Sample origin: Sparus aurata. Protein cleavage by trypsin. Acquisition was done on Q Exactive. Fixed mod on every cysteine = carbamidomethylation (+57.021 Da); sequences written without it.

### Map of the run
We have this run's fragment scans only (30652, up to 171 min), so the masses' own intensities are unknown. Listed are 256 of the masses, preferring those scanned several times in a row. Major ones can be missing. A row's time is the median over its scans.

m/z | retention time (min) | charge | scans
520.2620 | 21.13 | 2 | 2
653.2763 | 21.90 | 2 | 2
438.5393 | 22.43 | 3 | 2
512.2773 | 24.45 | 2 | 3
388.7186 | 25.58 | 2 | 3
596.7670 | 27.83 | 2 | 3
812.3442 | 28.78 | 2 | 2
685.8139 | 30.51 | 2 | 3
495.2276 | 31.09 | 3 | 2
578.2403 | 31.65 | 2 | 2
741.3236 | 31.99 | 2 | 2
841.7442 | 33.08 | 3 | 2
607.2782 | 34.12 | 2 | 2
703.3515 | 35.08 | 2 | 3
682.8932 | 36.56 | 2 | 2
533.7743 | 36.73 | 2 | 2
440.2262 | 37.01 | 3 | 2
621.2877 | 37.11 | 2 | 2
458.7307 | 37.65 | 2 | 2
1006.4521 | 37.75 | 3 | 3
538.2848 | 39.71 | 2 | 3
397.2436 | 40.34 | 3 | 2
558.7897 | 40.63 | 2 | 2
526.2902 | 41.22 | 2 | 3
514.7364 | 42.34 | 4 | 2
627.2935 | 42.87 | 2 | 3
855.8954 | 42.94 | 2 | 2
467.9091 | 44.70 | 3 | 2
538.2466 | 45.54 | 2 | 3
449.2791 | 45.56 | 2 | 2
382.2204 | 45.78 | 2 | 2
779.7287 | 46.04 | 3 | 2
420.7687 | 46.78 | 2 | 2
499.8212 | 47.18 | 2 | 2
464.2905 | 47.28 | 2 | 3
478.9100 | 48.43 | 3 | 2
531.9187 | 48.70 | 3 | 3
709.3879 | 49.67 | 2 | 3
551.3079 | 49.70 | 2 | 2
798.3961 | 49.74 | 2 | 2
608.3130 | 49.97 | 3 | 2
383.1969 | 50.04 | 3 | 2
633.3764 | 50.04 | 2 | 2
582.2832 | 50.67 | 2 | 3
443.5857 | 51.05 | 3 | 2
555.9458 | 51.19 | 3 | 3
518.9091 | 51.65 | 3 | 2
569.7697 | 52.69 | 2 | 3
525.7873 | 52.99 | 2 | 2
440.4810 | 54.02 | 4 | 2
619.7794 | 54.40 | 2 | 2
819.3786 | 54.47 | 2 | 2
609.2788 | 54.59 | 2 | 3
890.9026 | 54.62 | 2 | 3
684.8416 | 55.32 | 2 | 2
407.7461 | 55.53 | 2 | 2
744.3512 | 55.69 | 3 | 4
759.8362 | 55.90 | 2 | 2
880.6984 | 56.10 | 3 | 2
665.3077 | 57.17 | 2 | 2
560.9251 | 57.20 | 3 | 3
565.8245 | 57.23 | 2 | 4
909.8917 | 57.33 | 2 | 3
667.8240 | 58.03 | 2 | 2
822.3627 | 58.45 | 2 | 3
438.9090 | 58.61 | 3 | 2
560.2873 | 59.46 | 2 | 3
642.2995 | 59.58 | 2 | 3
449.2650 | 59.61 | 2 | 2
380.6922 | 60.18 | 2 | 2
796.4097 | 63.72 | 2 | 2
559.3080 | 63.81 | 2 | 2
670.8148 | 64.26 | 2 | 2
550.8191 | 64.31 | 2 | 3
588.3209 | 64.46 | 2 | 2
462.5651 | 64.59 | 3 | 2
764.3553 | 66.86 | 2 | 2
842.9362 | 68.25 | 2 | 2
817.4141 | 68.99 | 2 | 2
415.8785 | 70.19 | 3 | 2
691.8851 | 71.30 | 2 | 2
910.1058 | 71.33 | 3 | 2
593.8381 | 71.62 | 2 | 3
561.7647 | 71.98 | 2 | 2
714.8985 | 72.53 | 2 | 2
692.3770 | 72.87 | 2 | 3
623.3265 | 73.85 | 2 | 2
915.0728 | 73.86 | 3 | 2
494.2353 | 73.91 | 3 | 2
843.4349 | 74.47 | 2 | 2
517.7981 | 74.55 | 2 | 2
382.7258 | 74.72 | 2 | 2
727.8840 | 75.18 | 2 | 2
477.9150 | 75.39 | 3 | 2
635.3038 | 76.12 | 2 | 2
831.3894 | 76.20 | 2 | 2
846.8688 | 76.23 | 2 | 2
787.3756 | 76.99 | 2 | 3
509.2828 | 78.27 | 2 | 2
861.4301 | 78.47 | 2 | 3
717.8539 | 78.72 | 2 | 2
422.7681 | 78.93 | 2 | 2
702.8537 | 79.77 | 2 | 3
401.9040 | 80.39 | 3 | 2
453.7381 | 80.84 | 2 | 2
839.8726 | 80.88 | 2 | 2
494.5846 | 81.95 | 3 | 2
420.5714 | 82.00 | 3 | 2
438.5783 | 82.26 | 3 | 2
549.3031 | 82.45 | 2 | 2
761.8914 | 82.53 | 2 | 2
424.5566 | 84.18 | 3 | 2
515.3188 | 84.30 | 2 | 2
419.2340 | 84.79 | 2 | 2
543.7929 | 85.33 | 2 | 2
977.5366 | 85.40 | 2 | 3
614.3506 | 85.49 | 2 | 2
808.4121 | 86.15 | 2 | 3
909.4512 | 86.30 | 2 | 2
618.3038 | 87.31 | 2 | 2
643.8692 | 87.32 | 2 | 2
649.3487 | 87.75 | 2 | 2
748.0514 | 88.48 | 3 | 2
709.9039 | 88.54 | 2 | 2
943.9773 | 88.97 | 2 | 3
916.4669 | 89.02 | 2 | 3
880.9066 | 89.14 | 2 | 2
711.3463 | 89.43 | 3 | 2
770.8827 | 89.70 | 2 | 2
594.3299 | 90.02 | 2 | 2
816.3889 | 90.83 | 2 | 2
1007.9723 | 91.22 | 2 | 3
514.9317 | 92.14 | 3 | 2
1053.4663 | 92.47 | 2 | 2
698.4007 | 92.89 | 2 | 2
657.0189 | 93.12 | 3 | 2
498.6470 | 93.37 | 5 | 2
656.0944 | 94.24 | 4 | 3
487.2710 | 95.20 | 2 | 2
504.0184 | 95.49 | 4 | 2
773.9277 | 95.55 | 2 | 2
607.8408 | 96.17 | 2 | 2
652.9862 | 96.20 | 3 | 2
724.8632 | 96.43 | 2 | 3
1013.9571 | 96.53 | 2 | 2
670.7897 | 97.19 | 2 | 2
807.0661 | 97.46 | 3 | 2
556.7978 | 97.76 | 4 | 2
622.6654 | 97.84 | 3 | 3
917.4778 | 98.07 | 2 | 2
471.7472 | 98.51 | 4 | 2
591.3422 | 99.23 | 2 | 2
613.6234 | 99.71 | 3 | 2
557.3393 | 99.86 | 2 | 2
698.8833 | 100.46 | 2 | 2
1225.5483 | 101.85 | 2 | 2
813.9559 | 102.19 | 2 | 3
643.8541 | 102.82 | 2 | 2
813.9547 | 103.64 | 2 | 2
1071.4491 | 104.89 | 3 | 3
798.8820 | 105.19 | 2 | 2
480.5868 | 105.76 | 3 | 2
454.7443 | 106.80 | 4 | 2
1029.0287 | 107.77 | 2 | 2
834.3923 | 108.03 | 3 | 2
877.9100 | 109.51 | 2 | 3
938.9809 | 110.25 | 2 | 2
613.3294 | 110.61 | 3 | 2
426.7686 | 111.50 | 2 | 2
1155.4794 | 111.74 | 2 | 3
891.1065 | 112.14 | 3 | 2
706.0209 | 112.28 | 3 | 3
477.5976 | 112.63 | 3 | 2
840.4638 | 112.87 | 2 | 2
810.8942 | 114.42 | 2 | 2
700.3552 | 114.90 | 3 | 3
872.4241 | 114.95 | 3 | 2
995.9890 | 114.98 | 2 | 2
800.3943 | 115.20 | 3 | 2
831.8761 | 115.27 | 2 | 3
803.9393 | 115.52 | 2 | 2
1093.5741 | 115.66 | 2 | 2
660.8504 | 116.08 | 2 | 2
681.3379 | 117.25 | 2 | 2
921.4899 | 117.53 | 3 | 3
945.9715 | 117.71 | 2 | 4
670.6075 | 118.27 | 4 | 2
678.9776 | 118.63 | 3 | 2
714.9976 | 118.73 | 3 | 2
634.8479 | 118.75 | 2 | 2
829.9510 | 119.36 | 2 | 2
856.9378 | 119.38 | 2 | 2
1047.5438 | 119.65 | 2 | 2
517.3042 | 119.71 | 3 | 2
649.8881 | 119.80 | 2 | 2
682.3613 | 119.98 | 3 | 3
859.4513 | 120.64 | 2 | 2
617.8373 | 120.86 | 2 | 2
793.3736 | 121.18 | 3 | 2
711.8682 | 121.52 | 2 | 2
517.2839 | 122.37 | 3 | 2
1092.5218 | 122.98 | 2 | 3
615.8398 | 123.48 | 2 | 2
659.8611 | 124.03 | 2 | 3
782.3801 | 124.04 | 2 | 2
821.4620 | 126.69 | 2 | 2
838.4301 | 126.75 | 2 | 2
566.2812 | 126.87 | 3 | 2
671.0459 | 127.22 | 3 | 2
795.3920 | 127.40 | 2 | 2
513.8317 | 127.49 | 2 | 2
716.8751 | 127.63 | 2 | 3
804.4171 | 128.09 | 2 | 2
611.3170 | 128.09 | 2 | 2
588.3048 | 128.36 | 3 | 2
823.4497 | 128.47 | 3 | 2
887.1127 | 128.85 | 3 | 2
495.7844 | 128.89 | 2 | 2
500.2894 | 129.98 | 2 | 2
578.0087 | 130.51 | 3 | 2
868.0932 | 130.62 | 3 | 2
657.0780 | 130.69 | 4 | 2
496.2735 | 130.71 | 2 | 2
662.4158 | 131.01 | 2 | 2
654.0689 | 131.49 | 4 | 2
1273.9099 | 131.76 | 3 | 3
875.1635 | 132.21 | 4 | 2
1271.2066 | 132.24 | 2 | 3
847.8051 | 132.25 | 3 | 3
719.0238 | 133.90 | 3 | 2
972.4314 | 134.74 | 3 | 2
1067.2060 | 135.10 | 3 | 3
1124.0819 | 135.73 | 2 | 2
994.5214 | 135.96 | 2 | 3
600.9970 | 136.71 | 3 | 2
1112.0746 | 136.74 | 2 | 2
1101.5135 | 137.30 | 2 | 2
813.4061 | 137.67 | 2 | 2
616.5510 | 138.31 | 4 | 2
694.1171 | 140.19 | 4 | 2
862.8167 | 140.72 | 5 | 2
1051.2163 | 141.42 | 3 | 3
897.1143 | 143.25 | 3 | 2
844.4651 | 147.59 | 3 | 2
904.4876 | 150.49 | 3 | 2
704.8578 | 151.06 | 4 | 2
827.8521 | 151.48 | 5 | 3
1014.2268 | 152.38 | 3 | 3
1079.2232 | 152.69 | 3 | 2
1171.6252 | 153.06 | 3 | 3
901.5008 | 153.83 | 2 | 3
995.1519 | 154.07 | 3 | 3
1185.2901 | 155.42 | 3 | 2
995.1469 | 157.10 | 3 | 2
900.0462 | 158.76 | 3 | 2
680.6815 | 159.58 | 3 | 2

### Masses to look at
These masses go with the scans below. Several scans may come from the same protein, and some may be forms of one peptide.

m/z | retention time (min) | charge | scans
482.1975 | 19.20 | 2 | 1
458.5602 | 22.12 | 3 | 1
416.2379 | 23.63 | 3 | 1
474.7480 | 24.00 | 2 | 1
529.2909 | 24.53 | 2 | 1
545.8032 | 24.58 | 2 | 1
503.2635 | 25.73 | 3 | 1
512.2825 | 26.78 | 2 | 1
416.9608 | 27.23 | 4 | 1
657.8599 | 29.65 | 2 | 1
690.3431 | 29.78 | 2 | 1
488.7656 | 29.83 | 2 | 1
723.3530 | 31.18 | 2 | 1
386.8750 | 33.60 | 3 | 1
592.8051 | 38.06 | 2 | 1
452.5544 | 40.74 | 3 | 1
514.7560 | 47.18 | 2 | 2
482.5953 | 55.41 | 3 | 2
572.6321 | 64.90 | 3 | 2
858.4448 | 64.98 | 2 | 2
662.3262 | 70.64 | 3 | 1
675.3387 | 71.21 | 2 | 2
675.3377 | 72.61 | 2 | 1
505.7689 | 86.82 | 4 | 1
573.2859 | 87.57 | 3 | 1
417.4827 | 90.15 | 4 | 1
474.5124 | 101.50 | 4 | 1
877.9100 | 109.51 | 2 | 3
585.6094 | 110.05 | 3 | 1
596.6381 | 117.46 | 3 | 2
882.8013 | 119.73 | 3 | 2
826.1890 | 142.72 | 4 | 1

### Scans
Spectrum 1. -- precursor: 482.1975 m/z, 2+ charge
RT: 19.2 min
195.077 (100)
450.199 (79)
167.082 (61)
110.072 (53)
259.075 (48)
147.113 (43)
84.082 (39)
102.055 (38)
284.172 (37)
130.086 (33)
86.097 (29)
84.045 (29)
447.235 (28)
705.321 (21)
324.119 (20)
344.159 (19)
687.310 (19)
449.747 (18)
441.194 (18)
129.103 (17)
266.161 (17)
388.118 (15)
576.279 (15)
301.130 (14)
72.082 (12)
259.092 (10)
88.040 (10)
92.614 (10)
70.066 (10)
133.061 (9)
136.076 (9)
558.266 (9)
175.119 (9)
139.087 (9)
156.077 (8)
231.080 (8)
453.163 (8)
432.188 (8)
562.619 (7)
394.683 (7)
Interpreted peaks:
| m/z | ion |
|---|---|
| 195.077 | b2-64 |
| 450.199 | precursor-64^2 |
| 110.072 | immonium H |
| 259.075 | b2 |
| 147.113 | y1 |
| 84.082 | immonium K-17 |
| 102.055 | immonium E |
| 284.172 | y2 |
| 130.086 | y1-17 |
| 84.045 | a1 |
| 447.235 | y3 |
| 705.321 | y5 |
| 324.119 | b3-64 |
| 344.159 | y5-18^2 |
| 687.310 | y5-18 |
| 129.103 | y1-18 |
| 266.161 | y2-18 |
| 388.118 | b3 |
| 576.279 | y4 |
| 301.130 | int. YH |
| 259.092 | int. EE |
| 136.076 | immonium Y |
| 558.266 | y4-18 |
| 231.080 | a2 |
| 453.163 | b4-64 |
Proposed peptide: [Gln->pyro-Glu]-QM[Oxidation]EEYHK
Chance of being right: 99%

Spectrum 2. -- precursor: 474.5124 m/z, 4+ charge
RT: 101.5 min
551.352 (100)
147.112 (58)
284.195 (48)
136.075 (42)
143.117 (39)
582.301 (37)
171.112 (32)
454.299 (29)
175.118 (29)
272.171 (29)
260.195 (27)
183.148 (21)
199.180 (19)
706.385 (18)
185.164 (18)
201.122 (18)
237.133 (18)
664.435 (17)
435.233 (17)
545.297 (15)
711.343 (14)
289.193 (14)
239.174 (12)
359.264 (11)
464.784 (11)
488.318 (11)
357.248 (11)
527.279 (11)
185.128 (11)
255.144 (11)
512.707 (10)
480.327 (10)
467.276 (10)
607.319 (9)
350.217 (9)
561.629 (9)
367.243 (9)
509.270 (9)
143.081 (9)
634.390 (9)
Interpreted peaks:
| m/z | ion |
|---|---|
| 147.112 | y1 |
| 260.195 | y2 |
| 706.385 | b6 |
| 185.164 | a2 |
| 359.264 | y3 |
| 467.276 | b8^2 |
| 607.319 | b5 |
| 350.217 | b3 |
| 561.629 | y14^3 |
Proposed peptide: IVHQEVVKMEEDVVLK
Chance of being right: 99%

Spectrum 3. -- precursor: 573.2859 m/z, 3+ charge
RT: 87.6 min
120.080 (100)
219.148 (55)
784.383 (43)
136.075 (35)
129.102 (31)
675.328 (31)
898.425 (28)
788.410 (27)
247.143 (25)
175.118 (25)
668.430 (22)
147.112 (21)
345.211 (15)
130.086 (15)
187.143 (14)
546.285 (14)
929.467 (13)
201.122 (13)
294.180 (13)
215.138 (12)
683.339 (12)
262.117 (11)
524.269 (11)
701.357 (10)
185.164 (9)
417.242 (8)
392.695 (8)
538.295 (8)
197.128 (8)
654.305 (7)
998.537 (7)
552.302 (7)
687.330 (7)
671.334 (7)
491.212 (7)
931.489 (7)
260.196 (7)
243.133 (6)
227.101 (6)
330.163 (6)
Interpreted peaks:
| m/z | ion |
|---|---|
| 120.080 | b2-18^2 |
| 675.328 | y5 |
| 788.410 | y6 |
| 175.118 | y1 |
| 546.285 | y4 |
| 417.242 | y3 |
| 538.295 | b5-18 |
| 654.305 | b6-17 |
| 671.334 | b6 |
Proposed peptide: QKADLDMQLEELER
Chance of being right: 90%

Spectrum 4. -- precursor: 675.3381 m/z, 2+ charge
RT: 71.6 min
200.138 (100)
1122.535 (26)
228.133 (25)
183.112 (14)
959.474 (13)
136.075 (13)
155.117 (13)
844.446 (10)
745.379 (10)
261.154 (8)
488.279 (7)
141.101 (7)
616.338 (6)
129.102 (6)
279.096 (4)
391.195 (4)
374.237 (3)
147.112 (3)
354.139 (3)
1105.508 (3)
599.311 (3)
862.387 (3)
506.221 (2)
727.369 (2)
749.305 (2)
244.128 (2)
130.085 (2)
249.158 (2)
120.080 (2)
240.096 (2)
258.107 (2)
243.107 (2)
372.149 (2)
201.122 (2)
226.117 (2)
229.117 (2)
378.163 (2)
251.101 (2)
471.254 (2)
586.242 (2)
Interpreted peaks:
| m/z | ion |
|---|---|
| 200.138 | a2 |
| 1122.535 | y9 |
| 228.133 | b2 |
| 959.474 | y8 |
| 136.075 | immonium Y |
| 844.446 | y7 |
| 745.379 | y6 |
| 261.154 | y2 |
| 488.279 | y4 |
| 616.338 | y5 |
| 129.102 | y1-18 |
| 279.096 | int. YD |
| 391.195 | b3 |
| 374.237 | y3 |
| 147.112 | y1 |
| 354.139 | int. EQN-18 |
| 1105.508 | y9-17 |
| 599.311 | y5-17 |
| 862.387 | b7 |
| 506.221 | b4 |
| 727.369 | y6-18 |
| 244.128 | y2-17 |
| 130.085 | y1-17 |
| 240.096 | int. EQ-18 |
| 258.107 | int. EQ |
| 243.107 | int. QN |
| 372.149 | int. EQN |
| 201.122 | int. VE-28 |
| 229.117 | int. VE |
| 378.163 | int. YDV |
| 251.101 | int. YD-28 |
| 471.254 | y4-17 |
Proposed peptide: NIYDVEQNLNK
Chance of being right: 99%

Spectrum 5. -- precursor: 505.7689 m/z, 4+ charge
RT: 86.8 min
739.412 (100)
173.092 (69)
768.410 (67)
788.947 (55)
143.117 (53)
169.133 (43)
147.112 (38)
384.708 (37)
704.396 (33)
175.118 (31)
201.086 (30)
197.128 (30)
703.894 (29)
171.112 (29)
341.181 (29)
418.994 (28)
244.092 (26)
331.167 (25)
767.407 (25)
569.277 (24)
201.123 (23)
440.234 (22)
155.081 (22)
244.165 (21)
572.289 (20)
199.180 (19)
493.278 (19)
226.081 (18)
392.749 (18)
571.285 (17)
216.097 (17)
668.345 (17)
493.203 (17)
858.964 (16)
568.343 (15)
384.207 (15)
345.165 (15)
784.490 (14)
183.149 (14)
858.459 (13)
Interpreted peaks:
| m/z | ion |
|---|---|
| 739.412 | y12^2 |
| 173.092 | a2 |
| 788.947 | y13^2 |
| 704.396 | y11^2 M+1 |
| 175.118 | y1 |
| 201.086 | b2 |
| 703.894 | y11^2 |
| 569.277 | y4 |
| 440.234 | y3 |
| 493.278 | y12^3 |
| 668.345 | y5 |
Proposed peptide: AENEVANLRLELVEHQR
Chance of being right: 99%

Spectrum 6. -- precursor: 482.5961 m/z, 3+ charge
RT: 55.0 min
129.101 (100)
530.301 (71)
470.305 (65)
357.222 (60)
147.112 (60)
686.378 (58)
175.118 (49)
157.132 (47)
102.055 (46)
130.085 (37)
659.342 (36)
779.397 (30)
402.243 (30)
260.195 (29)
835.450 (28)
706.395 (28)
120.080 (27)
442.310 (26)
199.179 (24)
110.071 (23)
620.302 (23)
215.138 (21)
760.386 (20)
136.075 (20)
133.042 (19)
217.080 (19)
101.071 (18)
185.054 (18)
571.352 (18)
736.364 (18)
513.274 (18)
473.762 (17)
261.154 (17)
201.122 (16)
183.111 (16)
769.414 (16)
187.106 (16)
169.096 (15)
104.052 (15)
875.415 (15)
Interpreted peaks:
| m/z | ion |
|---|---|
| 530.301 | y4 |
| 470.305 | b4 |
| 357.222 | b3 |
| 686.378 | b6 |
| 175.118 | y1 |
| 102.055 | immonium E |
| 659.342 | y5 |
| 402.243 | y3 |
| 442.310 | a4 |
| 760.386 | y6 |
| 101.071 | immonium Q |
| 571.352 | b5 |
| 513.274 | y4-17 |
| 769.414 | b7-18 |
| 875.415 | y7 |
Proposed peptide: RSLITDTEQNLR
Chance of being right: 99%

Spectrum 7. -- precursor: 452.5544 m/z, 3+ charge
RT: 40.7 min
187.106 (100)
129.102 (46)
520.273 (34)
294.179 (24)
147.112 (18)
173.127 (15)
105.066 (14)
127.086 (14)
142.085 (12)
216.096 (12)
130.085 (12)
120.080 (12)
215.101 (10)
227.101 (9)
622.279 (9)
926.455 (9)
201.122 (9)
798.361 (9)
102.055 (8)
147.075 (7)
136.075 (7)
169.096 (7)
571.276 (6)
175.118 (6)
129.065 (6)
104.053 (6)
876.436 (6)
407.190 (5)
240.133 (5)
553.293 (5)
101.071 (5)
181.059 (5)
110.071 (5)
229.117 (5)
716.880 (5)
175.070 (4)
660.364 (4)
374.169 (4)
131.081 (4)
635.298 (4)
Interpreted peaks:
| m/z | ion |
|---|---|
| 187.106 | a2 |
| 129.102 | y1-18 |
| 520.273 | y4 |
| 294.179 | y2 |
| 147.112 | y1 |
| 216.096 | int. SQ |
| 130.085 | y1-17 |
| 120.080 | immonium F |
| 215.101 | b2 |
| 227.101 | int. PE |
| 926.455 | y7 |
| 798.361 | y6 |
| 102.055 | immonium E |
| 136.075 | immonium Y |
| 571.276 | y9^2 |
| 407.190 | int. KYD |
| 101.071 | immonium Q |
| 374.169 | int. PEF |
| 635.298 | y5 |
Proposed peptide: DVSQKYDPEFK
Chance of being right: 99%

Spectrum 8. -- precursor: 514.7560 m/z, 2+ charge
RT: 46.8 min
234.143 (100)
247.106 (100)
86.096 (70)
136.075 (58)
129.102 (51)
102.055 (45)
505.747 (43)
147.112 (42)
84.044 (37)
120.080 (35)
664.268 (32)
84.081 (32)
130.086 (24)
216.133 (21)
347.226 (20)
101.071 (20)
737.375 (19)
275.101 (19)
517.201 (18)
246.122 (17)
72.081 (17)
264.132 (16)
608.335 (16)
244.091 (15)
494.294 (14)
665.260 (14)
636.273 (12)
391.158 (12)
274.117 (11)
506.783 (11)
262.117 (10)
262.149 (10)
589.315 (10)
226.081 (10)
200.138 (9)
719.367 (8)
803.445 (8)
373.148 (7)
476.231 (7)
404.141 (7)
Interpreted peaks:
| m/z | ion |
|---|---|
| 234.143 | y2 |
| 86.096 | immonium L/I |
| 136.075 | immonium Y |
| 129.102 | y1-18 |
| 102.055 | immonium E |
| 505.747 | precursor-18^2 |
| 147.112 | y1 |
| 84.044 | immonium E-18 |
| 120.080 | immonium F |
| 664.268 | b5-18 |
| 84.081 | immonium K-17 |
| 130.086 | y1-17 |
| 216.133 | y2-18 |
| 347.226 | y3 |
| 101.071 | a1 |
| 737.375 | y6 |
| 275.101 | b2-17 |
| 517.201 | b4-18 |
| 264.132 | a2 |
| 608.335 | y5 |
| 244.091 | int. EN |
| 494.294 | y4 |
| 391.158 | int. ENF |
| 274.117 | b2-18 |
| 262.117 | int. NF |
| 226.081 | int. EN-18 |
| 719.367 | y6-18 |
| 373.148 | int. ENF-18 |
| 404.141 | b3-17 |
Proposed peptide: QYENFISK
Chance of being right: 99%

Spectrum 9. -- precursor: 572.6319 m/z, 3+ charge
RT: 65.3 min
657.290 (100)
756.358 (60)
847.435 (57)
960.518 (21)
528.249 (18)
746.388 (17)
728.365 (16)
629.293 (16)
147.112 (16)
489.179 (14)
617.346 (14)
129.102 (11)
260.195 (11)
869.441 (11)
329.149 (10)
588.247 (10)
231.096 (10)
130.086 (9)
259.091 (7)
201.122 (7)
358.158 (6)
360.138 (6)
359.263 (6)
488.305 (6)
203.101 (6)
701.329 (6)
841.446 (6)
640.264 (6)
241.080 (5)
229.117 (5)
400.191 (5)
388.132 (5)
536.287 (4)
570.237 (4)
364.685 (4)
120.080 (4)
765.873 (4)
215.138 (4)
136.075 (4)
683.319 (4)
Interpreted peaks:
| m/z | ion |
|---|---|
| 657.290 | b5 |
| 756.358 | b6 |
| 847.435 | y7 |
| 960.518 | y8 |
| 528.249 | b4 |
| 746.388 | y6 |
| 728.365 | a6 |
| 629.293 | a5 |
| 147.112 | y1 |
| 489.179 | int. TEEE |
| 617.346 | y5 |
| 129.102 | y1-18 |
| 260.195 | y2 |
| 869.441 | b7 |
| 329.149 | b5^2 |
| 231.096 | int. TE |
| 130.086 | y1-17 |
| 259.091 | int. EE |
| 201.122 | int. EV-28 |
| 358.158 | int. EEV |
| 360.138 | int. TEE |
| 359.263 | y3 |
| 488.305 | y4 |
| 203.101 | int. TE-28 |
| 841.446 | a7 |
| 640.264 | b5-17 |
| 241.080 | int. EE-18 |
| 229.117 | int. EV |
| 400.191 | b3 |
| 388.132 | int. EEE |
| 215.138 | int. IT |
Proposed peptide: NREQEVITEEEVIK
Chance of being right: 99%

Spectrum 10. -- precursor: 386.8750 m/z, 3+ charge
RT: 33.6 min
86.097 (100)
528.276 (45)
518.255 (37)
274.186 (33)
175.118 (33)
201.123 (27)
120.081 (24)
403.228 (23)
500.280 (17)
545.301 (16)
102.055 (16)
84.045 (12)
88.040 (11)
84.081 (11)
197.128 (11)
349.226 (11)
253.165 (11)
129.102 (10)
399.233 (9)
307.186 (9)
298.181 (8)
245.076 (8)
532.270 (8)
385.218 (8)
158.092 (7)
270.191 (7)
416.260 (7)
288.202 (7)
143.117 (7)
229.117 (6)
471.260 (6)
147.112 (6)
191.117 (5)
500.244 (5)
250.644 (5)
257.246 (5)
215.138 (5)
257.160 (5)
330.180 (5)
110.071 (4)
Interpreted peaks:
| m/z | ion |
|---|---|
| 86.097 | immonium L/I |
| 528.276 | b4 |
| 518.255 | y4 |
| 274.186 | y2 |
| 175.118 | y1 |
| 201.123 | int. LD-28 |
| 403.228 | y3 |
| 500.280 | a4 |
| 102.055 | immonium E |
| 84.045 | immonium E-18 |
| 88.040 | immonium D |
| 253.165 | b2-17 |
| 399.233 | b3 |
| 245.076 | int. DE |
| 385.218 | y3-18 |
| 158.092 | y1-17 |
| 270.191 | b2 |
| 229.117 | int. LD |
| 191.117 | b3-18^2 |
| 500.244 | y4-18 |
| 257.160 | y2-17 |
Proposed peptide: LREELDEVR
Chance of being right: 99%

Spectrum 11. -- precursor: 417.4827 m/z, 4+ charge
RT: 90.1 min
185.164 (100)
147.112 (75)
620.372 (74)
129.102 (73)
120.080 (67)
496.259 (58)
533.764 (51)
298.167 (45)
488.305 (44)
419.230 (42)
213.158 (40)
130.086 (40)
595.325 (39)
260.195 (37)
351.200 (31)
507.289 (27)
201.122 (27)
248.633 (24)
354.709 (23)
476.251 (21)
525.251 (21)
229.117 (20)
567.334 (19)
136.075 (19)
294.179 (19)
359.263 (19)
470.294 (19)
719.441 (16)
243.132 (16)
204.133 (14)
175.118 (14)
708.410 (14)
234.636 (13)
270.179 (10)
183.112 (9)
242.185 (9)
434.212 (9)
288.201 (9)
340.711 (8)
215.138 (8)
Interpreted peaks:
| m/z | ion |
|---|---|
| 185.164 | int. VL-28 |
| 147.112 | y1 |
| 129.102 | y1-18 |
| 496.259 | b4 |
| 533.764 | b9^2 |
| 298.167 | b5^2 |
| 488.305 | y4 |
| 419.230 | b7^2 |
| 213.158 | int. VL |
| 130.086 | y1-17 |
| 595.325 | b5 |
| 260.195 | y2 |
| 201.122 | int. DL-28 |
| 248.633 | b4^2 |
| 354.709 | b6^2 |
| 476.251 | b8^2 |
| 525.251 | b9-17^2 |
| 229.117 | int. DL |
| 567.334 | a5 |
| 359.263 | y3 |
| 470.294 | y4-18 |
| 243.132 | int. LE |
| 708.410 | b6 |
| 242.185 | y2-18 |
| 215.138 | int. LE-28 |
Proposed peptide: RTTHVLENDLEVLK
Chance of being right: 99%

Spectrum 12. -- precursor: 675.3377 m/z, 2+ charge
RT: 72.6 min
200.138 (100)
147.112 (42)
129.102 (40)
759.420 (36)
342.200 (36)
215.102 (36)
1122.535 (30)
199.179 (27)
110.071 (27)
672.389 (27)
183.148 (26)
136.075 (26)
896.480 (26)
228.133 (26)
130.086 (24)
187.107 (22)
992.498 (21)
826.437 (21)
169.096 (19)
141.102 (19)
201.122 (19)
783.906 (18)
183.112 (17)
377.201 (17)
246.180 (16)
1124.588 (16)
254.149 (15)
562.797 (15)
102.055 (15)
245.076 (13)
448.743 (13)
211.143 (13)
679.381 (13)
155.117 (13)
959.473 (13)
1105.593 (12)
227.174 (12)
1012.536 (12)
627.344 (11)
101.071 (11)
The same precursor as scan 4. Shared peaks include that scan's b2, y1, y8 and y9.
Interpreted peaks:
| m/z | ion |
|---|---|
| 200.138 | a2 |
| 147.112 | y1 |
| 129.102 | y1-18 |
| 1122.535 | y9 |
| 136.075 | immonium Y |
| 228.133 | b2 |
| 130.086 | y1-17 |
| 826.437 | y7-18 |
| 102.055 | immonium E |
| 959.473 | y8 |
| 101.071 | immonium Q |
Proposed peptide: NIYDVEQNLNK
Chance of being right: 90%

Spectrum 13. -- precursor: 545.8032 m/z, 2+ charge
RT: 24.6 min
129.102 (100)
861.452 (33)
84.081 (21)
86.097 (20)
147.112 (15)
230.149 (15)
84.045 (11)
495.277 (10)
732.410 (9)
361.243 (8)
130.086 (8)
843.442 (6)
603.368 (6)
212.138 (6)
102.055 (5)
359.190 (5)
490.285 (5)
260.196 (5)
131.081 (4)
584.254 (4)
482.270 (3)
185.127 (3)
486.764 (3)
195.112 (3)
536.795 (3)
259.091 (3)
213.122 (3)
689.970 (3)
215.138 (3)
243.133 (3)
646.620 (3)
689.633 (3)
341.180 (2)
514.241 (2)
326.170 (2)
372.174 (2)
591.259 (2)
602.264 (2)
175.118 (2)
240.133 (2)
Interpreted peaks:
| m/z | ion |
|---|---|
| 129.102 | y1-18 |
| 861.452 | y7 |
| 84.081 | immonium K-17 |
| 86.097 | immonium L/I |
| 147.112 | y1 |
| 230.149 | b2 |
| 84.045 | immonium E-18 |
| 495.277 | y8^2 |
| 732.410 | y6 |
| 361.243 | y3 |
| 130.086 | y1-17 |
| 843.442 | y7-18 |
| 603.368 | y5 |
| 212.138 | b2-18 |
| 102.055 | immonium E |
| 359.190 | b3 |
| 490.285 | y4 |
| 260.196 | y2 |
| 486.764 | y8-17^2 |
| 536.795 | precursor-18^2 |
| 259.091 | int. EE |
| 213.122 | b2-17 |
| 215.138 | int. TL |
| 243.133 | int. EI |
| 341.180 | b3-18 |
| 372.174 | int. EEI |
Proposed peptide: TKEEIETLK
Chance of being right: 99%

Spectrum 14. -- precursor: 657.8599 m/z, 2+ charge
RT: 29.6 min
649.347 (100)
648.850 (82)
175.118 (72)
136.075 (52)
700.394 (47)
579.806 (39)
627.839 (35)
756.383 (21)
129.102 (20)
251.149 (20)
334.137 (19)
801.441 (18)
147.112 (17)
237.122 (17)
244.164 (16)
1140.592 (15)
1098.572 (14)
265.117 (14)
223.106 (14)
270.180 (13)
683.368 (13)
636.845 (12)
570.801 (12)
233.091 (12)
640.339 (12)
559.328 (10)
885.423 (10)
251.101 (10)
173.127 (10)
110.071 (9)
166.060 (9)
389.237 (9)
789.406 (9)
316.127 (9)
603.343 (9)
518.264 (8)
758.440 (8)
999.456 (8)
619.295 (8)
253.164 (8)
Interpreted peaks:
| m/z | ion |
|---|---|
| 649.347 | precursor-17^2 |
| 648.850 | precursor-18^2 |
| 175.118 | y1 |
| 756.383 | b6 |
| 1140.592 | b9 |
| 570.801 | b9^2 |
| 559.328 | y4 |
| 885.423 | b7 |
| 253.164 | b2-17 |
Proposed peptide: LREELDEVRR
Chance of being right: 90%

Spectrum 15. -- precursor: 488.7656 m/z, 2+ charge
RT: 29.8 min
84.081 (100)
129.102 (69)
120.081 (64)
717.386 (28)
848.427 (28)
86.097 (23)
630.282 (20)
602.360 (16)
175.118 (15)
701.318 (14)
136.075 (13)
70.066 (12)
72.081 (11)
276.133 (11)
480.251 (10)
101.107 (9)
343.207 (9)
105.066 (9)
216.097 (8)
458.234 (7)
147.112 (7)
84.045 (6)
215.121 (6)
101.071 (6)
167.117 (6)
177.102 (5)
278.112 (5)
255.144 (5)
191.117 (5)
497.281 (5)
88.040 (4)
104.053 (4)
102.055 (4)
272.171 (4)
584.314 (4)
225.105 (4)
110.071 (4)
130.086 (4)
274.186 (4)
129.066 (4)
Interpreted peaks:
| m/z | ion |
|---|---|
| 84.081 | immonium K-17 |
| 717.386 | y6 |
| 848.427 | y7 |
| 86.097 | immonium L/I |
| 602.360 | y5 |
| 175.118 | y1 |
| 72.081 | immonium V |
| 480.251 | precursor-17^2 |
| 101.107 | a1 |
| 84.045 | immonium Q-17 |
| 101.071 | immonium Q |
| 88.040 | immonium D |
| 104.053 | immonium M |
| 274.186 | y2 |
Proposed peptide: KMDLSQVR
Chance of being right: 99%

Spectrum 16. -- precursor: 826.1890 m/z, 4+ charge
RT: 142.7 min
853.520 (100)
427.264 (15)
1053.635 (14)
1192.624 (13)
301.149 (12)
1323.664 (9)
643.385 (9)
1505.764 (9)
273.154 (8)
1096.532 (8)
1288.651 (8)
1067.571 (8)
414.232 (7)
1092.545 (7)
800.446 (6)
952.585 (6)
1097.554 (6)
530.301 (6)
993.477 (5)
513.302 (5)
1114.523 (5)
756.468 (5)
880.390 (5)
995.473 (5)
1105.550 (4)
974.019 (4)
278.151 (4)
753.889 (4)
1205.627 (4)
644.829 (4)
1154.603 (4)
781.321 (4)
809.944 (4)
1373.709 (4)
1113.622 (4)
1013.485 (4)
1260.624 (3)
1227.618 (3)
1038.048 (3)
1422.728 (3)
Interpreted peaks:
| m/z | ion |
|---|---|
| 1096.532 | b9-18 |
| 800.446 | y7 |
| 1114.523 | b9 |
| 995.473 | b8-18 |
| 974.019 | y17^2 |
| 1113.622 | y10 |
| 1013.485 | b8 |
| 1227.618 | b10 |
| 1038.048 | y18^2 |
Proposed peptide: EQLEREVETIQTDIYVLEGQKPQDTIVK
Chance of being right: 60%

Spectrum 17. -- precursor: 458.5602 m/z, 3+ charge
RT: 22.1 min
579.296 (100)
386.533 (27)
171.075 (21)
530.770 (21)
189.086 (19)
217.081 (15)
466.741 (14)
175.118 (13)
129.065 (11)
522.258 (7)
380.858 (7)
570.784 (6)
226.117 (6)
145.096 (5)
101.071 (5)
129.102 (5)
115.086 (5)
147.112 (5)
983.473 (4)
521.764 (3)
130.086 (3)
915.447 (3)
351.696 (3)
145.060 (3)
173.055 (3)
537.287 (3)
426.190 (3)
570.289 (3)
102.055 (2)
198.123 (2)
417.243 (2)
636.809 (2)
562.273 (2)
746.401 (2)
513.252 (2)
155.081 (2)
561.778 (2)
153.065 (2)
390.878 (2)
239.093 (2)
Interpreted peaks:
| m/z | ion |
|---|---|
| 579.296 | y9^2 |
| 386.533 | y9^3 |
| 530.770 | y8^2 |
| 189.086 | a2 |
| 217.081 | b2 |
| 466.741 | y7^2 |
| 175.118 | y1 |
| 522.258 | y8-17^2 |
| 570.784 | y9-17^2 |
| 226.117 | int. PQ |
| 101.071 | immonium Q |
| 521.764 | y8-18^2 |
| 915.447 | y7-17 |
| 351.696 | y5^2 |
| 570.289 | y9-18^2 |
| 102.055 | immonium E |
| 198.123 | int. PQ-28 |
| 417.243 | y3 |
| 636.809 | y10^2 |
Proposed peptide: TDPQTERELER
Chance of being right: 99%

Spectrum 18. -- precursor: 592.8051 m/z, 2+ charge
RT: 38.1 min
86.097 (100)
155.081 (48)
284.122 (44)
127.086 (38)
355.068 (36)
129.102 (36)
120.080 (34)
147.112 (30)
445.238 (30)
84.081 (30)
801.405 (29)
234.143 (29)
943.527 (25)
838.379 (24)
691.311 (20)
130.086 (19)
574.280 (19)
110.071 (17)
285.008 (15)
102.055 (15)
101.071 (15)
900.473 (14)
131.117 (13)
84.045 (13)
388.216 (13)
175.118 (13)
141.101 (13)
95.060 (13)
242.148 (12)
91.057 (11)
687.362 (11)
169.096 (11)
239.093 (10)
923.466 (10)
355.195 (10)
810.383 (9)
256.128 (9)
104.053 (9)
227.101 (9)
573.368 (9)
Interpreted peaks:
| m/z | ion |
|---|---|
| 86.097 | immonium L/I |
| 155.081 | b2 |
| 284.122 | b3 |
| 127.086 | a2 |
| 129.102 | y1-18 |
| 147.112 | y1 |
| 445.238 | y5 |
| 84.081 | immonium K-17 |
| 801.405 | y8 |
| 130.086 | y1-17 |
| 574.280 | y6 |
| 102.055 | immonium E |
| 900.473 | y9 |
| 84.045 | immonium E-18 |
| 388.216 | y4 |
| 687.362 | y7 |
| 256.128 | a3 |
| 227.101 | int. PE |
Proposed peptide: GPEVNIEGPSGK selected as M+1
Chance of being right: 90%
Alternative assignments: RQYENFISK, probability 5%

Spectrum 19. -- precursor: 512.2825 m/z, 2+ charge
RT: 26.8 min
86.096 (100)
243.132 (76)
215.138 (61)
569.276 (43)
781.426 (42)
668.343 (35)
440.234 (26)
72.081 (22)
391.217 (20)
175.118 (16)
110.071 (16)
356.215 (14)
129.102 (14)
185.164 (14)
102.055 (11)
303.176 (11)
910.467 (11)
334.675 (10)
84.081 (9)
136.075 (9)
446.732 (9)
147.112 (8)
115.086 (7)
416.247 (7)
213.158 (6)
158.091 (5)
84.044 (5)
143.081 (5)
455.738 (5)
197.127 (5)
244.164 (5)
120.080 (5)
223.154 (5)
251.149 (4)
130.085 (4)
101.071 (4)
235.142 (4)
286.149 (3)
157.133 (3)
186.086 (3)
Against scan 5, the neutral mass is about 996.50 Da lighter. Recurring here: scan 5's y1, y3, y4 and y5.
Interpreted peaks:
| m/z | ion |
|---|---|
| 86.096 | immonium L/I |
| 243.132 | b2 |
| 215.138 | a2 |
| 569.276 | y4 |
| 781.426 | y6 |
| 668.343 | y5 |
| 440.234 | y3 |
| 72.081 | immonium V |
| 391.217 | y6^2 |
| 175.118 | y1 |
| 110.071 | immonium H |
| 356.215 | b3 |
| 185.164 | int. LV-28 |
| 102.055 | immonium E |
| 303.176 | y2 |
| 910.467 | y7 |
| 334.675 | y5^2 |
| 446.732 | y7-18^2 |
| 213.158 | int. LV |
| 158.091 | y1-17 |
| 84.044 | immonium E-18 |
| 455.738 | y7^2 |
| 101.071 | immonium Q |
| 286.149 | y2-17 |
Proposed peptide: LELVEHQR
Chance of being right: 99%

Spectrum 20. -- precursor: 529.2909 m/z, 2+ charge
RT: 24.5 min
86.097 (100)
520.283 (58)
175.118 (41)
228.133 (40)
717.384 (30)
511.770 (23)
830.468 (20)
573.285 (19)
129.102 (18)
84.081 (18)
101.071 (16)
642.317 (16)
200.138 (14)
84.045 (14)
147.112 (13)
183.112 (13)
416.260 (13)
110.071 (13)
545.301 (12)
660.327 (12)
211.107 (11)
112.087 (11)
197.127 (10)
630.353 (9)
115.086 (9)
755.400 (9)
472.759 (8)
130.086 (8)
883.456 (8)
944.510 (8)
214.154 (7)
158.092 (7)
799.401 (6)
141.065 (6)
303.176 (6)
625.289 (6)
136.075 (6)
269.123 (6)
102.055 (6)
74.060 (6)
Interpreted peaks:
| m/z | ion |
|---|---|
| 86.097 | immonium L/I |
| 520.283 | precursor-18^2 |
| 175.118 | y1 |
| 101.071 | a1 |
| 642.317 | b5 |
| 84.045 | immonium E-18 |
| 416.260 | y3 |
| 545.301 | y4 |
| 660.327 | y5 |
| 112.087 | immonium R-17 |
| 755.400 | b6 |
| 883.456 | b7 |
| 214.154 | a2 |
| 158.092 | y1-17 |
| 799.401 | y6-17 |
| 303.176 | y2 |
| 625.289 | b5-17 |
| 102.055 | immonium E |
Proposed peptide: QLRDEIQR
Chance of being right: 99%

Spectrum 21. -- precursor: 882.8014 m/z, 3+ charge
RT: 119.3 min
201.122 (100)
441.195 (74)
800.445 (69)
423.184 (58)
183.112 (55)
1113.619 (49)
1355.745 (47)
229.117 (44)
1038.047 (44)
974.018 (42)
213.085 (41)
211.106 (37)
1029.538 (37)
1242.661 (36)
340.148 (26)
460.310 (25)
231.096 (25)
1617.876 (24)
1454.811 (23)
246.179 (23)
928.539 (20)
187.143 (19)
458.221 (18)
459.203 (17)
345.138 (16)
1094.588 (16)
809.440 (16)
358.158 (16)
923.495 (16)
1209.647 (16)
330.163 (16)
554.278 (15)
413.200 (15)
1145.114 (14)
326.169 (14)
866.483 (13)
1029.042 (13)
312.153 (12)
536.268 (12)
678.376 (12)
Interpreted peaks:
| m/z | ion |
|---|---|
| 201.122 | a2 |
| 441.195 | b4-18 |
| 800.445 | y7 |
| 1113.619 | y10 |
| 1355.745 | y12 |
| 229.117 | b2 |
| 1038.047 | y18^2 |
| 974.018 | y17^2 |
| 213.085 | int. ET-18 |
| 211.106 | b2-18 |
| 1029.538 | y18-17^2 |
| 1242.661 | y11 |
| 340.148 | b3-18 |
| 460.310 | y4 |
| 231.096 | int. ET |
| 1617.876 | y14 |
| 1454.811 | y13 |
| 246.179 | y2 |
| 928.539 | y8 |
| 458.221 | int. IQTD |
| 459.203 | b4 |
| 345.138 | int. QTD |
| 1094.588 | y19^2 |
| 809.440 | y14^2 |
| 358.158 | b3 |
| 923.495 | y16^2 |
| 330.163 | a3 |
| 554.278 | b5-18 |
| 1145.114 | y20^2 |
| 1029.042 | y18-18^2 |
| 678.376 | y12^2 |
Proposed peptide: EVETIQTDIYVLEGQKPQDTIVK
Chance of being right: 99%

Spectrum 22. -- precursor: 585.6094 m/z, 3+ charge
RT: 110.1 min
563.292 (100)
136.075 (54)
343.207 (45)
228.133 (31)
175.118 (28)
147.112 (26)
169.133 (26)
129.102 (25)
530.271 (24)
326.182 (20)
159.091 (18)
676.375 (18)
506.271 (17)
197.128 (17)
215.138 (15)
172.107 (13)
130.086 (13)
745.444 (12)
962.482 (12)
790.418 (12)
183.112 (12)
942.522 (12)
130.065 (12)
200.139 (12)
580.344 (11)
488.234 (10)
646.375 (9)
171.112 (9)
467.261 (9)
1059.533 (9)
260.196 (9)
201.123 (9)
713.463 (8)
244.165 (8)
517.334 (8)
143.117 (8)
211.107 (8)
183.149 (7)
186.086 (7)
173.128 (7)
Interpreted peaks:
| m/z | ion |
|---|---|
| 563.292 | y5 |
| 136.075 | immonium Y |
| 343.207 | y3 |
| 228.133 | b2 |
| 175.118 | y1 |
| 326.182 | y3-17 |
| 159.091 | immonium W |
| 676.375 | y6 |
| 506.271 | y4 |
| 172.107 | y3^2 |
| 790.418 | y7 |
| 200.139 | a2 |
| 171.112 | int. LG |
| 143.117 | int. LG-28 |
| 211.107 | b2-17 |
| 186.086 | int. AN |
Proposed peptide: LNYDWSDANLGYPAR
Chance of being right: 99%

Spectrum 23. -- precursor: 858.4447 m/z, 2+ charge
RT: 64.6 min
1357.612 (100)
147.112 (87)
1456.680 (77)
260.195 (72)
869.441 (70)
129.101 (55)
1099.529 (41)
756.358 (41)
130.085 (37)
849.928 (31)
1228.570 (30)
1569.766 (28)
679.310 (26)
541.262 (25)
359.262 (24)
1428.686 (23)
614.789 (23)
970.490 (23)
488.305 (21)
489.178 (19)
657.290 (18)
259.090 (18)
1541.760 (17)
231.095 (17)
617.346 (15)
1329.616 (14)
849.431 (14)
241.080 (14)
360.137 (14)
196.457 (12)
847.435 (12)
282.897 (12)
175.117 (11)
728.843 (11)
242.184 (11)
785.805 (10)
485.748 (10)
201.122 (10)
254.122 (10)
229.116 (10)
The same neutral mass as scan 9, in a different charge state. The peaks in common include that scan's b6, b7, y1, y2, y3, y4, y5 and y7.
Interpreted peaks:
| m/z | ion |
|---|---|
| 1357.612 | b11 |
| 147.112 | y1 |
| 1456.680 | b12 |
| 260.195 | y2 |
| 869.441 | b7 |
| 129.101 | y1-18 |
| 1099.529 | b9 |
| 756.358 | b6 |
| 130.085 | y1-17 |
| 849.928 | precursor-17^2 |
| 1228.570 | b10 |
| 1569.766 | b13 |
| 679.310 | b11^2 |
| 541.262 | b9-18^2 |
| 359.262 | y3 |
| 1428.686 | a12 |
| 614.789 | b10^2 |
| 970.490 | b8 |
| 488.305 | y4 |
| 489.178 | int. TEEE |
| 657.290 | b5 |
| 259.090 | int. EE |
| 1541.760 | a13 |
| 231.095 | int. TE |
| 617.346 | y5 |
| 1329.616 | a11 |
| 849.431 | precursor-18^2 |
| 241.080 | int. EE-18 |
| 360.137 | int. TEE |
| 847.435 | y7 |
| 728.843 | b12^2 |
| 242.184 | y2-18 |
| 485.748 | b8^2 |
| 201.122 | int. EV-28 |
| 254.122 | b2-17 |
| 229.116 | int. EV |
Proposed peptide: NREQEVITEEEVIK
Chance of being right: 99%

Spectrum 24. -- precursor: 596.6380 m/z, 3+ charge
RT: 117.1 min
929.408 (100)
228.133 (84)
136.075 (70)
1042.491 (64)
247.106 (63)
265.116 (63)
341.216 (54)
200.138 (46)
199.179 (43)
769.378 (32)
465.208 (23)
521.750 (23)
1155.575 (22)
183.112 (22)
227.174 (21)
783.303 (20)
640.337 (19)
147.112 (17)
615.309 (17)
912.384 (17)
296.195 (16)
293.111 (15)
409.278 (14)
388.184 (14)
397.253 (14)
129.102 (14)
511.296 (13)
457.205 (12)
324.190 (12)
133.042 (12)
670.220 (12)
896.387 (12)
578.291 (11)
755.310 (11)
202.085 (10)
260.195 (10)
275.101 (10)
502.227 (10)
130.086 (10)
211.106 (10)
Interpreted peaks:
| m/z | ion |
|---|---|
| 929.408 | y7 |
| 228.133 | int. LN |
| 136.075 | immonium Y |
| 1042.491 | y8 |
| 265.116 | a2 |
| 341.216 | int. LNL |
| 200.138 | int. LN-28 |
| 199.179 | int. LL-28 |
| 769.378 | y6 |
| 465.208 | y7^2 |
| 521.750 | y8^2 |
| 1155.575 | y9 |
| 227.174 | int. LL |
| 640.337 | y5 |
| 147.112 | y1 |
| 615.309 | b5-18 |
| 912.384 | y7-17 |
| 293.111 | b2 |
| 388.184 | b3-18 |
| 397.253 | y3 |
| 129.102 | y1-18 |
| 511.296 | y4 |
| 133.042 | immonium C(cam) |
| 578.291 | y9^2 |
| 260.195 | y2 |
| 275.101 | b2-18 |
| 502.227 | b4-18 |
| 130.086 | y1-17 |
Proposed peptide: EYLNLLICEENHLK
Chance of being right: 99%

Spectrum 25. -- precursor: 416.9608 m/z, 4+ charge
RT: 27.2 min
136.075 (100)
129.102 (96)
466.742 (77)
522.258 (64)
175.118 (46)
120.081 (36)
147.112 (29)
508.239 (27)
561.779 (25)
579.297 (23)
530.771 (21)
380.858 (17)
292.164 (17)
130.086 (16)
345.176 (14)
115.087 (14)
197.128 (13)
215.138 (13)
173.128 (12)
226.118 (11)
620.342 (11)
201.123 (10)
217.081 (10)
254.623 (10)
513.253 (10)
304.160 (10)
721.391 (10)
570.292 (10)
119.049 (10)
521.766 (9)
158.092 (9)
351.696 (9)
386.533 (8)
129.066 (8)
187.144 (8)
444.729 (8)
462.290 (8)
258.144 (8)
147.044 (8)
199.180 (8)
Relative to scan 17, the neutral mass is about 291.16 Da heavier. Shared peaks include scan 17's y1, y5^2, y7^2, y8^2, y9^2 and y9^3. Shifted by that mass: scan 17's b2 to 508.239 (b4 here).
Interpreted peaks:
| m/z | ion |
|---|---|
| 136.075 | immonium Y |
| 466.742 | y7^2 |
| 522.258 | y8-17^2 |
| 175.118 | y1 |
| 508.239 | b4 |
| 579.297 | y9^2 |
| 530.771 | y8^2 |
| 292.164 | b2 |
| 345.176 | int. KTD |
| 226.118 | int. PQ |
| 217.081 | int. TD |
| 254.623 | b4^2 |
| 304.160 | y2 |
| 570.292 | y9-18^2 |
| 521.766 | y8-18^2 |
| 158.092 | y1-17 |
| 351.696 | y5^2 |
| 386.533 | y9^3 |
Proposed peptide: YKTDPQTERELER
Chance of being right: 99%

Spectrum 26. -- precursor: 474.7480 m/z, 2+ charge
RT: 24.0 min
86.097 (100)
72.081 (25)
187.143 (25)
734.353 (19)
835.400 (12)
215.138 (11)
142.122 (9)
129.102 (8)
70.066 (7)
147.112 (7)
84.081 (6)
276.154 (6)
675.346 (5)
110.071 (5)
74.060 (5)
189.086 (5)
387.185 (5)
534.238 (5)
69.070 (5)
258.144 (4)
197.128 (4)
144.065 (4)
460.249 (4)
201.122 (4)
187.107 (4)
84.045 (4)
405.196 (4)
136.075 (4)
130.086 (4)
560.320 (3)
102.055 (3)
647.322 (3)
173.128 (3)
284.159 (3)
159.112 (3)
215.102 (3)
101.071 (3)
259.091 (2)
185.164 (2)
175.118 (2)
Interpreted peaks:
| m/z | ion |
|---|---|
| 86.097 | immonium L/I |
| 187.143 | a2 |
| 734.353 | y6 |
| 835.400 | y7 |
| 215.138 | b2 |
| 129.102 | y1-18 |
| 147.112 | y1 |
| 84.081 | immonium K-17 |
| 276.154 | y2 |
| 74.060 | immonium T |
| 189.086 | int. TS |
| 387.185 | y3-18 |
| 534.238 | y4 |
| 258.144 | y2-18 |
| 197.128 | b2-18 |
| 201.122 | int. SL |
| 84.045 | immonium E-18 |
| 405.196 | y3 |
| 130.086 | y1-17 |
| 102.055 | immonium E |
| 647.322 | y5 |
| 173.128 | int. SL-28 |
| 284.159 | b3-18 |
| 259.091 | int. EE |
Proposed peptide: ITSLEEEK
Chance of being right: 99%

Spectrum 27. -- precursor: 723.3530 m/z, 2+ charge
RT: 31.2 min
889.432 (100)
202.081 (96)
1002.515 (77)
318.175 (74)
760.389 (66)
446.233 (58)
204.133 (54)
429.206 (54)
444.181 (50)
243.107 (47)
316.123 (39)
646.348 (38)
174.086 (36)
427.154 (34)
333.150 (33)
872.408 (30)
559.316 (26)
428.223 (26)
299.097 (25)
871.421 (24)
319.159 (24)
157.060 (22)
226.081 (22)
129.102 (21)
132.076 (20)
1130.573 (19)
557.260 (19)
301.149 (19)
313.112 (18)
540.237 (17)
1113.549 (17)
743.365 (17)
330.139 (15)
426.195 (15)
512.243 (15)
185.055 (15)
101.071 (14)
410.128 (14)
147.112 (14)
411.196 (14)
Interpreted peaks:
| m/z | ion |
|---|---|
| 889.432 | y8 |
| 202.081 | b2 |
| 1002.515 | y9 |
| 318.175 | y3 |
| 760.389 | y7 |
| 446.233 | y4 |
| 204.133 | y2 |
| 429.206 | y4-17 |
| 444.181 | b4 |
| 243.107 | int. NQ |
| 316.123 | b3 |
| 646.348 | y6 |
| 174.086 | a2 |
| 427.154 | b4-17 |
| 872.408 | y8-17 |
| 559.316 | y5 |
| 428.223 | y4-18 |
| 299.097 | b3-17 |
| 871.421 | y8-18 |
| 129.102 | y1-18 |
| 1130.573 | y10 |
| 557.260 | b5 |
| 301.149 | y3-17 |
| 540.237 | b5-17 |
| 1113.549 | y10-17 |
| 743.365 | y7-17 |
| 330.139 | int. SNQ |
| 185.055 | b2-17 |
| 101.071 | immonium Q |
| 147.112 | y1 |
Proposed peptide: NSNQLENSIQNGK
Chance of being right: 99%

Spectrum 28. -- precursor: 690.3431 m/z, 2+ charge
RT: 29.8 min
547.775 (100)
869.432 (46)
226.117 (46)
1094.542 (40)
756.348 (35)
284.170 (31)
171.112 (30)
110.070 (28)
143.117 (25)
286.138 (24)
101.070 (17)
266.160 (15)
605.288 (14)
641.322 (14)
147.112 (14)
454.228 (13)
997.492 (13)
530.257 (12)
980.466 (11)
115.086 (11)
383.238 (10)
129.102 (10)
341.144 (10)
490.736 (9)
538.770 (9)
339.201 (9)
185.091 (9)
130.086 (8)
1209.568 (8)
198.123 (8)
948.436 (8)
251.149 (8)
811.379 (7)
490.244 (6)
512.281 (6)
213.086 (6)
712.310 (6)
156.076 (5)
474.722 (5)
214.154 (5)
Interpreted peaks:
| m/z | ion |
|---|---|
| 547.775 | y9^2 |
| 869.432 | y7 |
| 226.117 | int. PQ |
| 1094.542 | y9 |
| 756.348 | y6 |
| 284.170 | y2 |
| 171.112 | b2 |
| 110.070 | immonium H |
| 143.117 | a2 |
| 286.138 | b3 |
| 101.070 | immonium Q |
| 266.160 | y2-18 |
| 605.288 | y10^2 |
| 641.322 | y5 |
| 147.112 | y1 |
| 454.228 | int. DPQL |
| 997.492 | y8 |
| 980.466 | y8-17 |
| 383.238 | y3 |
| 129.102 | y1-18 |
| 341.144 | int. DPQ |
| 490.736 | y8-17^2 |
| 538.770 | y9-18^2 |
| 339.201 | int. PQL |
| 185.091 | int. DP-28 |
| 130.086 | y1-17 |
| 1209.568 | y10 |
| 198.123 | int. PQ-28 |
| 490.244 | y8-18^2 |
| 512.281 | y4 |
| 213.086 | int. DP |
| 712.310 | int. PQLDEE |
Proposed peptide: VADPQLDEEVHK
Chance of being right: 99%

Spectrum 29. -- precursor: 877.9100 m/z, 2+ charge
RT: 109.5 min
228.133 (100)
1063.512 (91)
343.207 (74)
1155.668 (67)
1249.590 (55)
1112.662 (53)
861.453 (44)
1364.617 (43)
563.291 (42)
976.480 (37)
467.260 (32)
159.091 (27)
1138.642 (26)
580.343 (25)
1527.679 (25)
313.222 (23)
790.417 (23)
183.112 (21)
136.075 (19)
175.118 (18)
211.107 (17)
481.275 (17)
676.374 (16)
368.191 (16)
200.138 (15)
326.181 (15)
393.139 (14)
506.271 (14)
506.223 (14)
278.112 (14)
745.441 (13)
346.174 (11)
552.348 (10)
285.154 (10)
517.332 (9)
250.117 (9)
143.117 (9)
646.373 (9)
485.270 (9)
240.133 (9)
The same neutral mass as scan 22, at another charge. Recurring here: that scan's b2, y1, y3, y4, y5, y6 and y7.
Interpreted peaks:
| m/z | ion |
|---|---|
| 228.133 | b2 |
| 1063.512 | y10 |
| 343.207 | y3 |
| 1249.590 | y11 |
| 861.453 | y8 |
| 1364.617 | y12 |
| 563.291 | y5 |
| 976.480 | y9 |
| 159.091 | immonium W |
| 1527.679 | y13 |
| 790.417 | y7 |
| 136.075 | immonium Y |
| 175.118 | y1 |
| 211.107 | b2-17 |
| 676.374 | y6 |
| 200.138 | a2 |
| 326.181 | y3-17 |
| 393.139 | int. NYD |
| 506.271 | y4 |
| 506.223 | b4 |
| 278.112 | int. NY |
| 285.154 | int. NLG |
| 250.117 | int. NY-28 |
Proposed peptide: LNYDWSDANLGYPAR
Chance of being right: 99%

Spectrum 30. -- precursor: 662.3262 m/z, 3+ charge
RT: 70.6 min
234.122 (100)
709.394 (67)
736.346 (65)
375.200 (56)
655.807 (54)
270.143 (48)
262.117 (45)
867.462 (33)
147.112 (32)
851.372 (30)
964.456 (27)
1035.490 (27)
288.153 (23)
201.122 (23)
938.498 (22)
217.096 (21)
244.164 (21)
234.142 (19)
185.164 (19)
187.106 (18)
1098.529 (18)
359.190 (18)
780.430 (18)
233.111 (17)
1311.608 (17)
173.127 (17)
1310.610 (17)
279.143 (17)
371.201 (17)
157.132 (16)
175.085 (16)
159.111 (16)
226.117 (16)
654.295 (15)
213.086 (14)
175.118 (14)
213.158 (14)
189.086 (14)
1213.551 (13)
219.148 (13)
Interpreted peaks:
| m/z | ion |
|---|---|
| 234.122 | a2 |
| 709.394 | y6 |
| 375.200 | b3 |
| 655.807 | y12^2 |
| 262.117 | b2 |
| 867.462 | y8 |
| 147.112 | y1 |
| 938.498 | y9 |
| 234.142 | y2 |
| 185.164 | int. LV-28 |
| 187.106 | int. VS |
| 1098.529 | y10 |
| 780.430 | y7 |
| 1311.608 | y12 M+1 |
| 1310.610 | y12 |
| 371.201 | y3 |
| 159.111 | int. VS-28 |
| 226.117 | int. PQ |
| 213.086 | int. PN[Deamidated] |
| 213.158 | int. LV |
| 1213.551 | y11 |
Proposed peptide: NFLVSNPN[Deamidated]CASAPQLHSK
Chance of being right: 99%

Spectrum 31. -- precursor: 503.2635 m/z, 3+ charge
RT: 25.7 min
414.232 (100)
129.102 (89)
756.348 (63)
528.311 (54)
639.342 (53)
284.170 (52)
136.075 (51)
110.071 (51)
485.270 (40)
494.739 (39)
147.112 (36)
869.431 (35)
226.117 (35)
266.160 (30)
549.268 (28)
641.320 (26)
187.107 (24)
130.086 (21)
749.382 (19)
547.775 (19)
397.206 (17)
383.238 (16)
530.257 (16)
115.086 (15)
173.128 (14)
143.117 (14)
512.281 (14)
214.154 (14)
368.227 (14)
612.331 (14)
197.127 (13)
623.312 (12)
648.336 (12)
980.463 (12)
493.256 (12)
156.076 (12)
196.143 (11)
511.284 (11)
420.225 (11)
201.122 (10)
Compared with scan 28, the neutral mass is about 128.10 Da heavier. Recurring here: scan 28's y1, y2, y3, y4, y5, y6, y7 and y9^2. Shifted by that mass: scan 28's b3 to 414.232 (b4 here).
Interpreted peaks:
| m/z | ion |
|---|---|
| 414.232 | b4 |
| 129.102 | y1-18 |
| 756.348 | y6 |
| 639.342 | b6 |
| 284.170 | y2 |
| 110.071 | immonium H |
| 147.112 | y1 |
| 869.431 | y7 |
| 226.117 | int. PQ |
| 266.160 | y2-18 |
| 641.320 | y5 |
| 130.086 | y1-17 |
| 547.775 | y9^2 |
| 397.206 | b4-17 |
| 383.238 | y3 |
| 512.281 | y4 |
| 623.312 | y5-18 |
| 980.463 | y8-17 |
| 511.284 | b5 |
Proposed peptide: KVADPQLDEEVHK
Chance of being right: 99%

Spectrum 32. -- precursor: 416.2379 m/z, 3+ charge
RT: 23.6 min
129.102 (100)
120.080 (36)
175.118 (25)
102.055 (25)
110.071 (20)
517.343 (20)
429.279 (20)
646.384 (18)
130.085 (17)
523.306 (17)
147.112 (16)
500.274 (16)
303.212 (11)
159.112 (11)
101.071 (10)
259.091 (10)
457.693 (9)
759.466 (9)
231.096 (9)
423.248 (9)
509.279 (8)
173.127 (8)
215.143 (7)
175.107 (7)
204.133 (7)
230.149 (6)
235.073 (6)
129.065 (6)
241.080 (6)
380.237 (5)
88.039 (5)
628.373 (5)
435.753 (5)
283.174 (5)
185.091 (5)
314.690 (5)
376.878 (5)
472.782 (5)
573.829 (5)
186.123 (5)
Against scan 13, this peptide measures about 156.10 Da heavier. Recurring here: that scan's b2. Moved by the same mass: that scan's y1 to 303.212 (y2 here), y3 to 517.343 (y4 here), y4 to 646.384 (y5 here), y5 to 759.466 (y6 here).
Interpreted peaks:
| m/z | ion |
|---|---|
| 175.118 | y1 |
| 102.055 | immonium E |
| 517.343 | y4 |
| 646.384 | y5 |
| 500.274 | y8-18^2 |
| 303.212 | y2 |
| 759.466 | y6 |
| 509.279 | y8^2 |
| 230.149 | b2 |
| 380.237 | y6^2 |
| 628.373 | y5-18 |
| 435.753 | y7-18^2 |
| 314.690 | y5-18^2 |
Proposed peptide: TKEEIETLKR
Chance of being right: 99%

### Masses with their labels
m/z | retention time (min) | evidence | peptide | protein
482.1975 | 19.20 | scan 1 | [Gln->pyro-Glu]-QM[Oxidation]EEYHK | PPL
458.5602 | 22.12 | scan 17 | TDPQTERELER | PPL
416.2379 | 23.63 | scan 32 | TKEEIETLKR | PPL
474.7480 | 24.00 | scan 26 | ITSLEEEK | PPL
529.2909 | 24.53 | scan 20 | QLRDEIQR | PPL
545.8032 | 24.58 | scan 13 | TKEEIETLK | PPL
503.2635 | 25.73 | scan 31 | KVADPQLDEEVHK | PPL
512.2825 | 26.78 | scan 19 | LELVEHQR | PPL
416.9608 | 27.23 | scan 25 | YKTDPQTERELER | PPL
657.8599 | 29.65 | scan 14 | LREELDEVRR | PPL
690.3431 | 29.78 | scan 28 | VADPQLDEEVHK | PPL
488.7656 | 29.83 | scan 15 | KMDLSQVR | PPL
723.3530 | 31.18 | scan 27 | NSNQLENSIQNGK | PPL
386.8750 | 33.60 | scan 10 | LREELDEVR | PPL
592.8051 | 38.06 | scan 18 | GPEVNIEGPSGK selected as M+1 | AHNAK
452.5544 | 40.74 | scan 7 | DVSQKYDPEFK | PPL
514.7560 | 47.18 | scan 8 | QYENFISK | PPL
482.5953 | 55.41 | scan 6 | RSLITDTEQNLR | PPL
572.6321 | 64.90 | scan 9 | NREQEVITEEEVIK | PPL
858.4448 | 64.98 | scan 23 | NREQEVITEEEVIK | PPL
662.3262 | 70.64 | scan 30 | NFLVSNPN[Deamidated]CASAPQLHSK | PPL
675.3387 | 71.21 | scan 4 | NIYDVEQNLNK | PPL
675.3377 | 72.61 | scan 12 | NIYDVEQNLNK | PPL
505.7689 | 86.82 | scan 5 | AENEVANLRLELVEHQR | PPL
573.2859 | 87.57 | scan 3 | QKADLDMQLEELER | PPL
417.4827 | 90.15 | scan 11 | RTTHVLENDLEVLK | PPL
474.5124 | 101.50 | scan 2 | IVHQEVVKMEEDVVLK | PPL
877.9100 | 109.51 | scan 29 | LNYDWSDANLGYPAR | PPL
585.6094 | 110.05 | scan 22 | LNYDWSDANLGYPAR | PPL
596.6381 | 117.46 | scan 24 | EYLNLLICEENHLK | PPL
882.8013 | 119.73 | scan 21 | EVETIQTDIYVLEGQKPQDTIVK | PPL
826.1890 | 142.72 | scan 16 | EQLEREVETIQTDIYVLEGQKPQDTIVK (uncertain) | PPL, if the peptide is right

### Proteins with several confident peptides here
- Scans 1, 2, 3, 4, 5, 6, 7, 8, 9, 10, 11, 12, 13, 14, 15, 17, 19, 20, 21, 22, 23, 24, 25, 26, 27, 28, 29, 30, 31 and 32: 27 peptides of Periplakin (PPL, A0A671V0I1). These scans cover residues 40-50, 233-247, 250-257, 300-320, 338-348, 572-589, 613-625, 666-677, 913-935, 941-953, 963-976, 1014-1023, 1047-1060, 1159-1166, 1185-1201, 1239-1251, 1272-1279, 1305-1314, 1341-1348, 1351-1366 and 1396-1409 of its 1758 residues. Scan 16 may belong here too.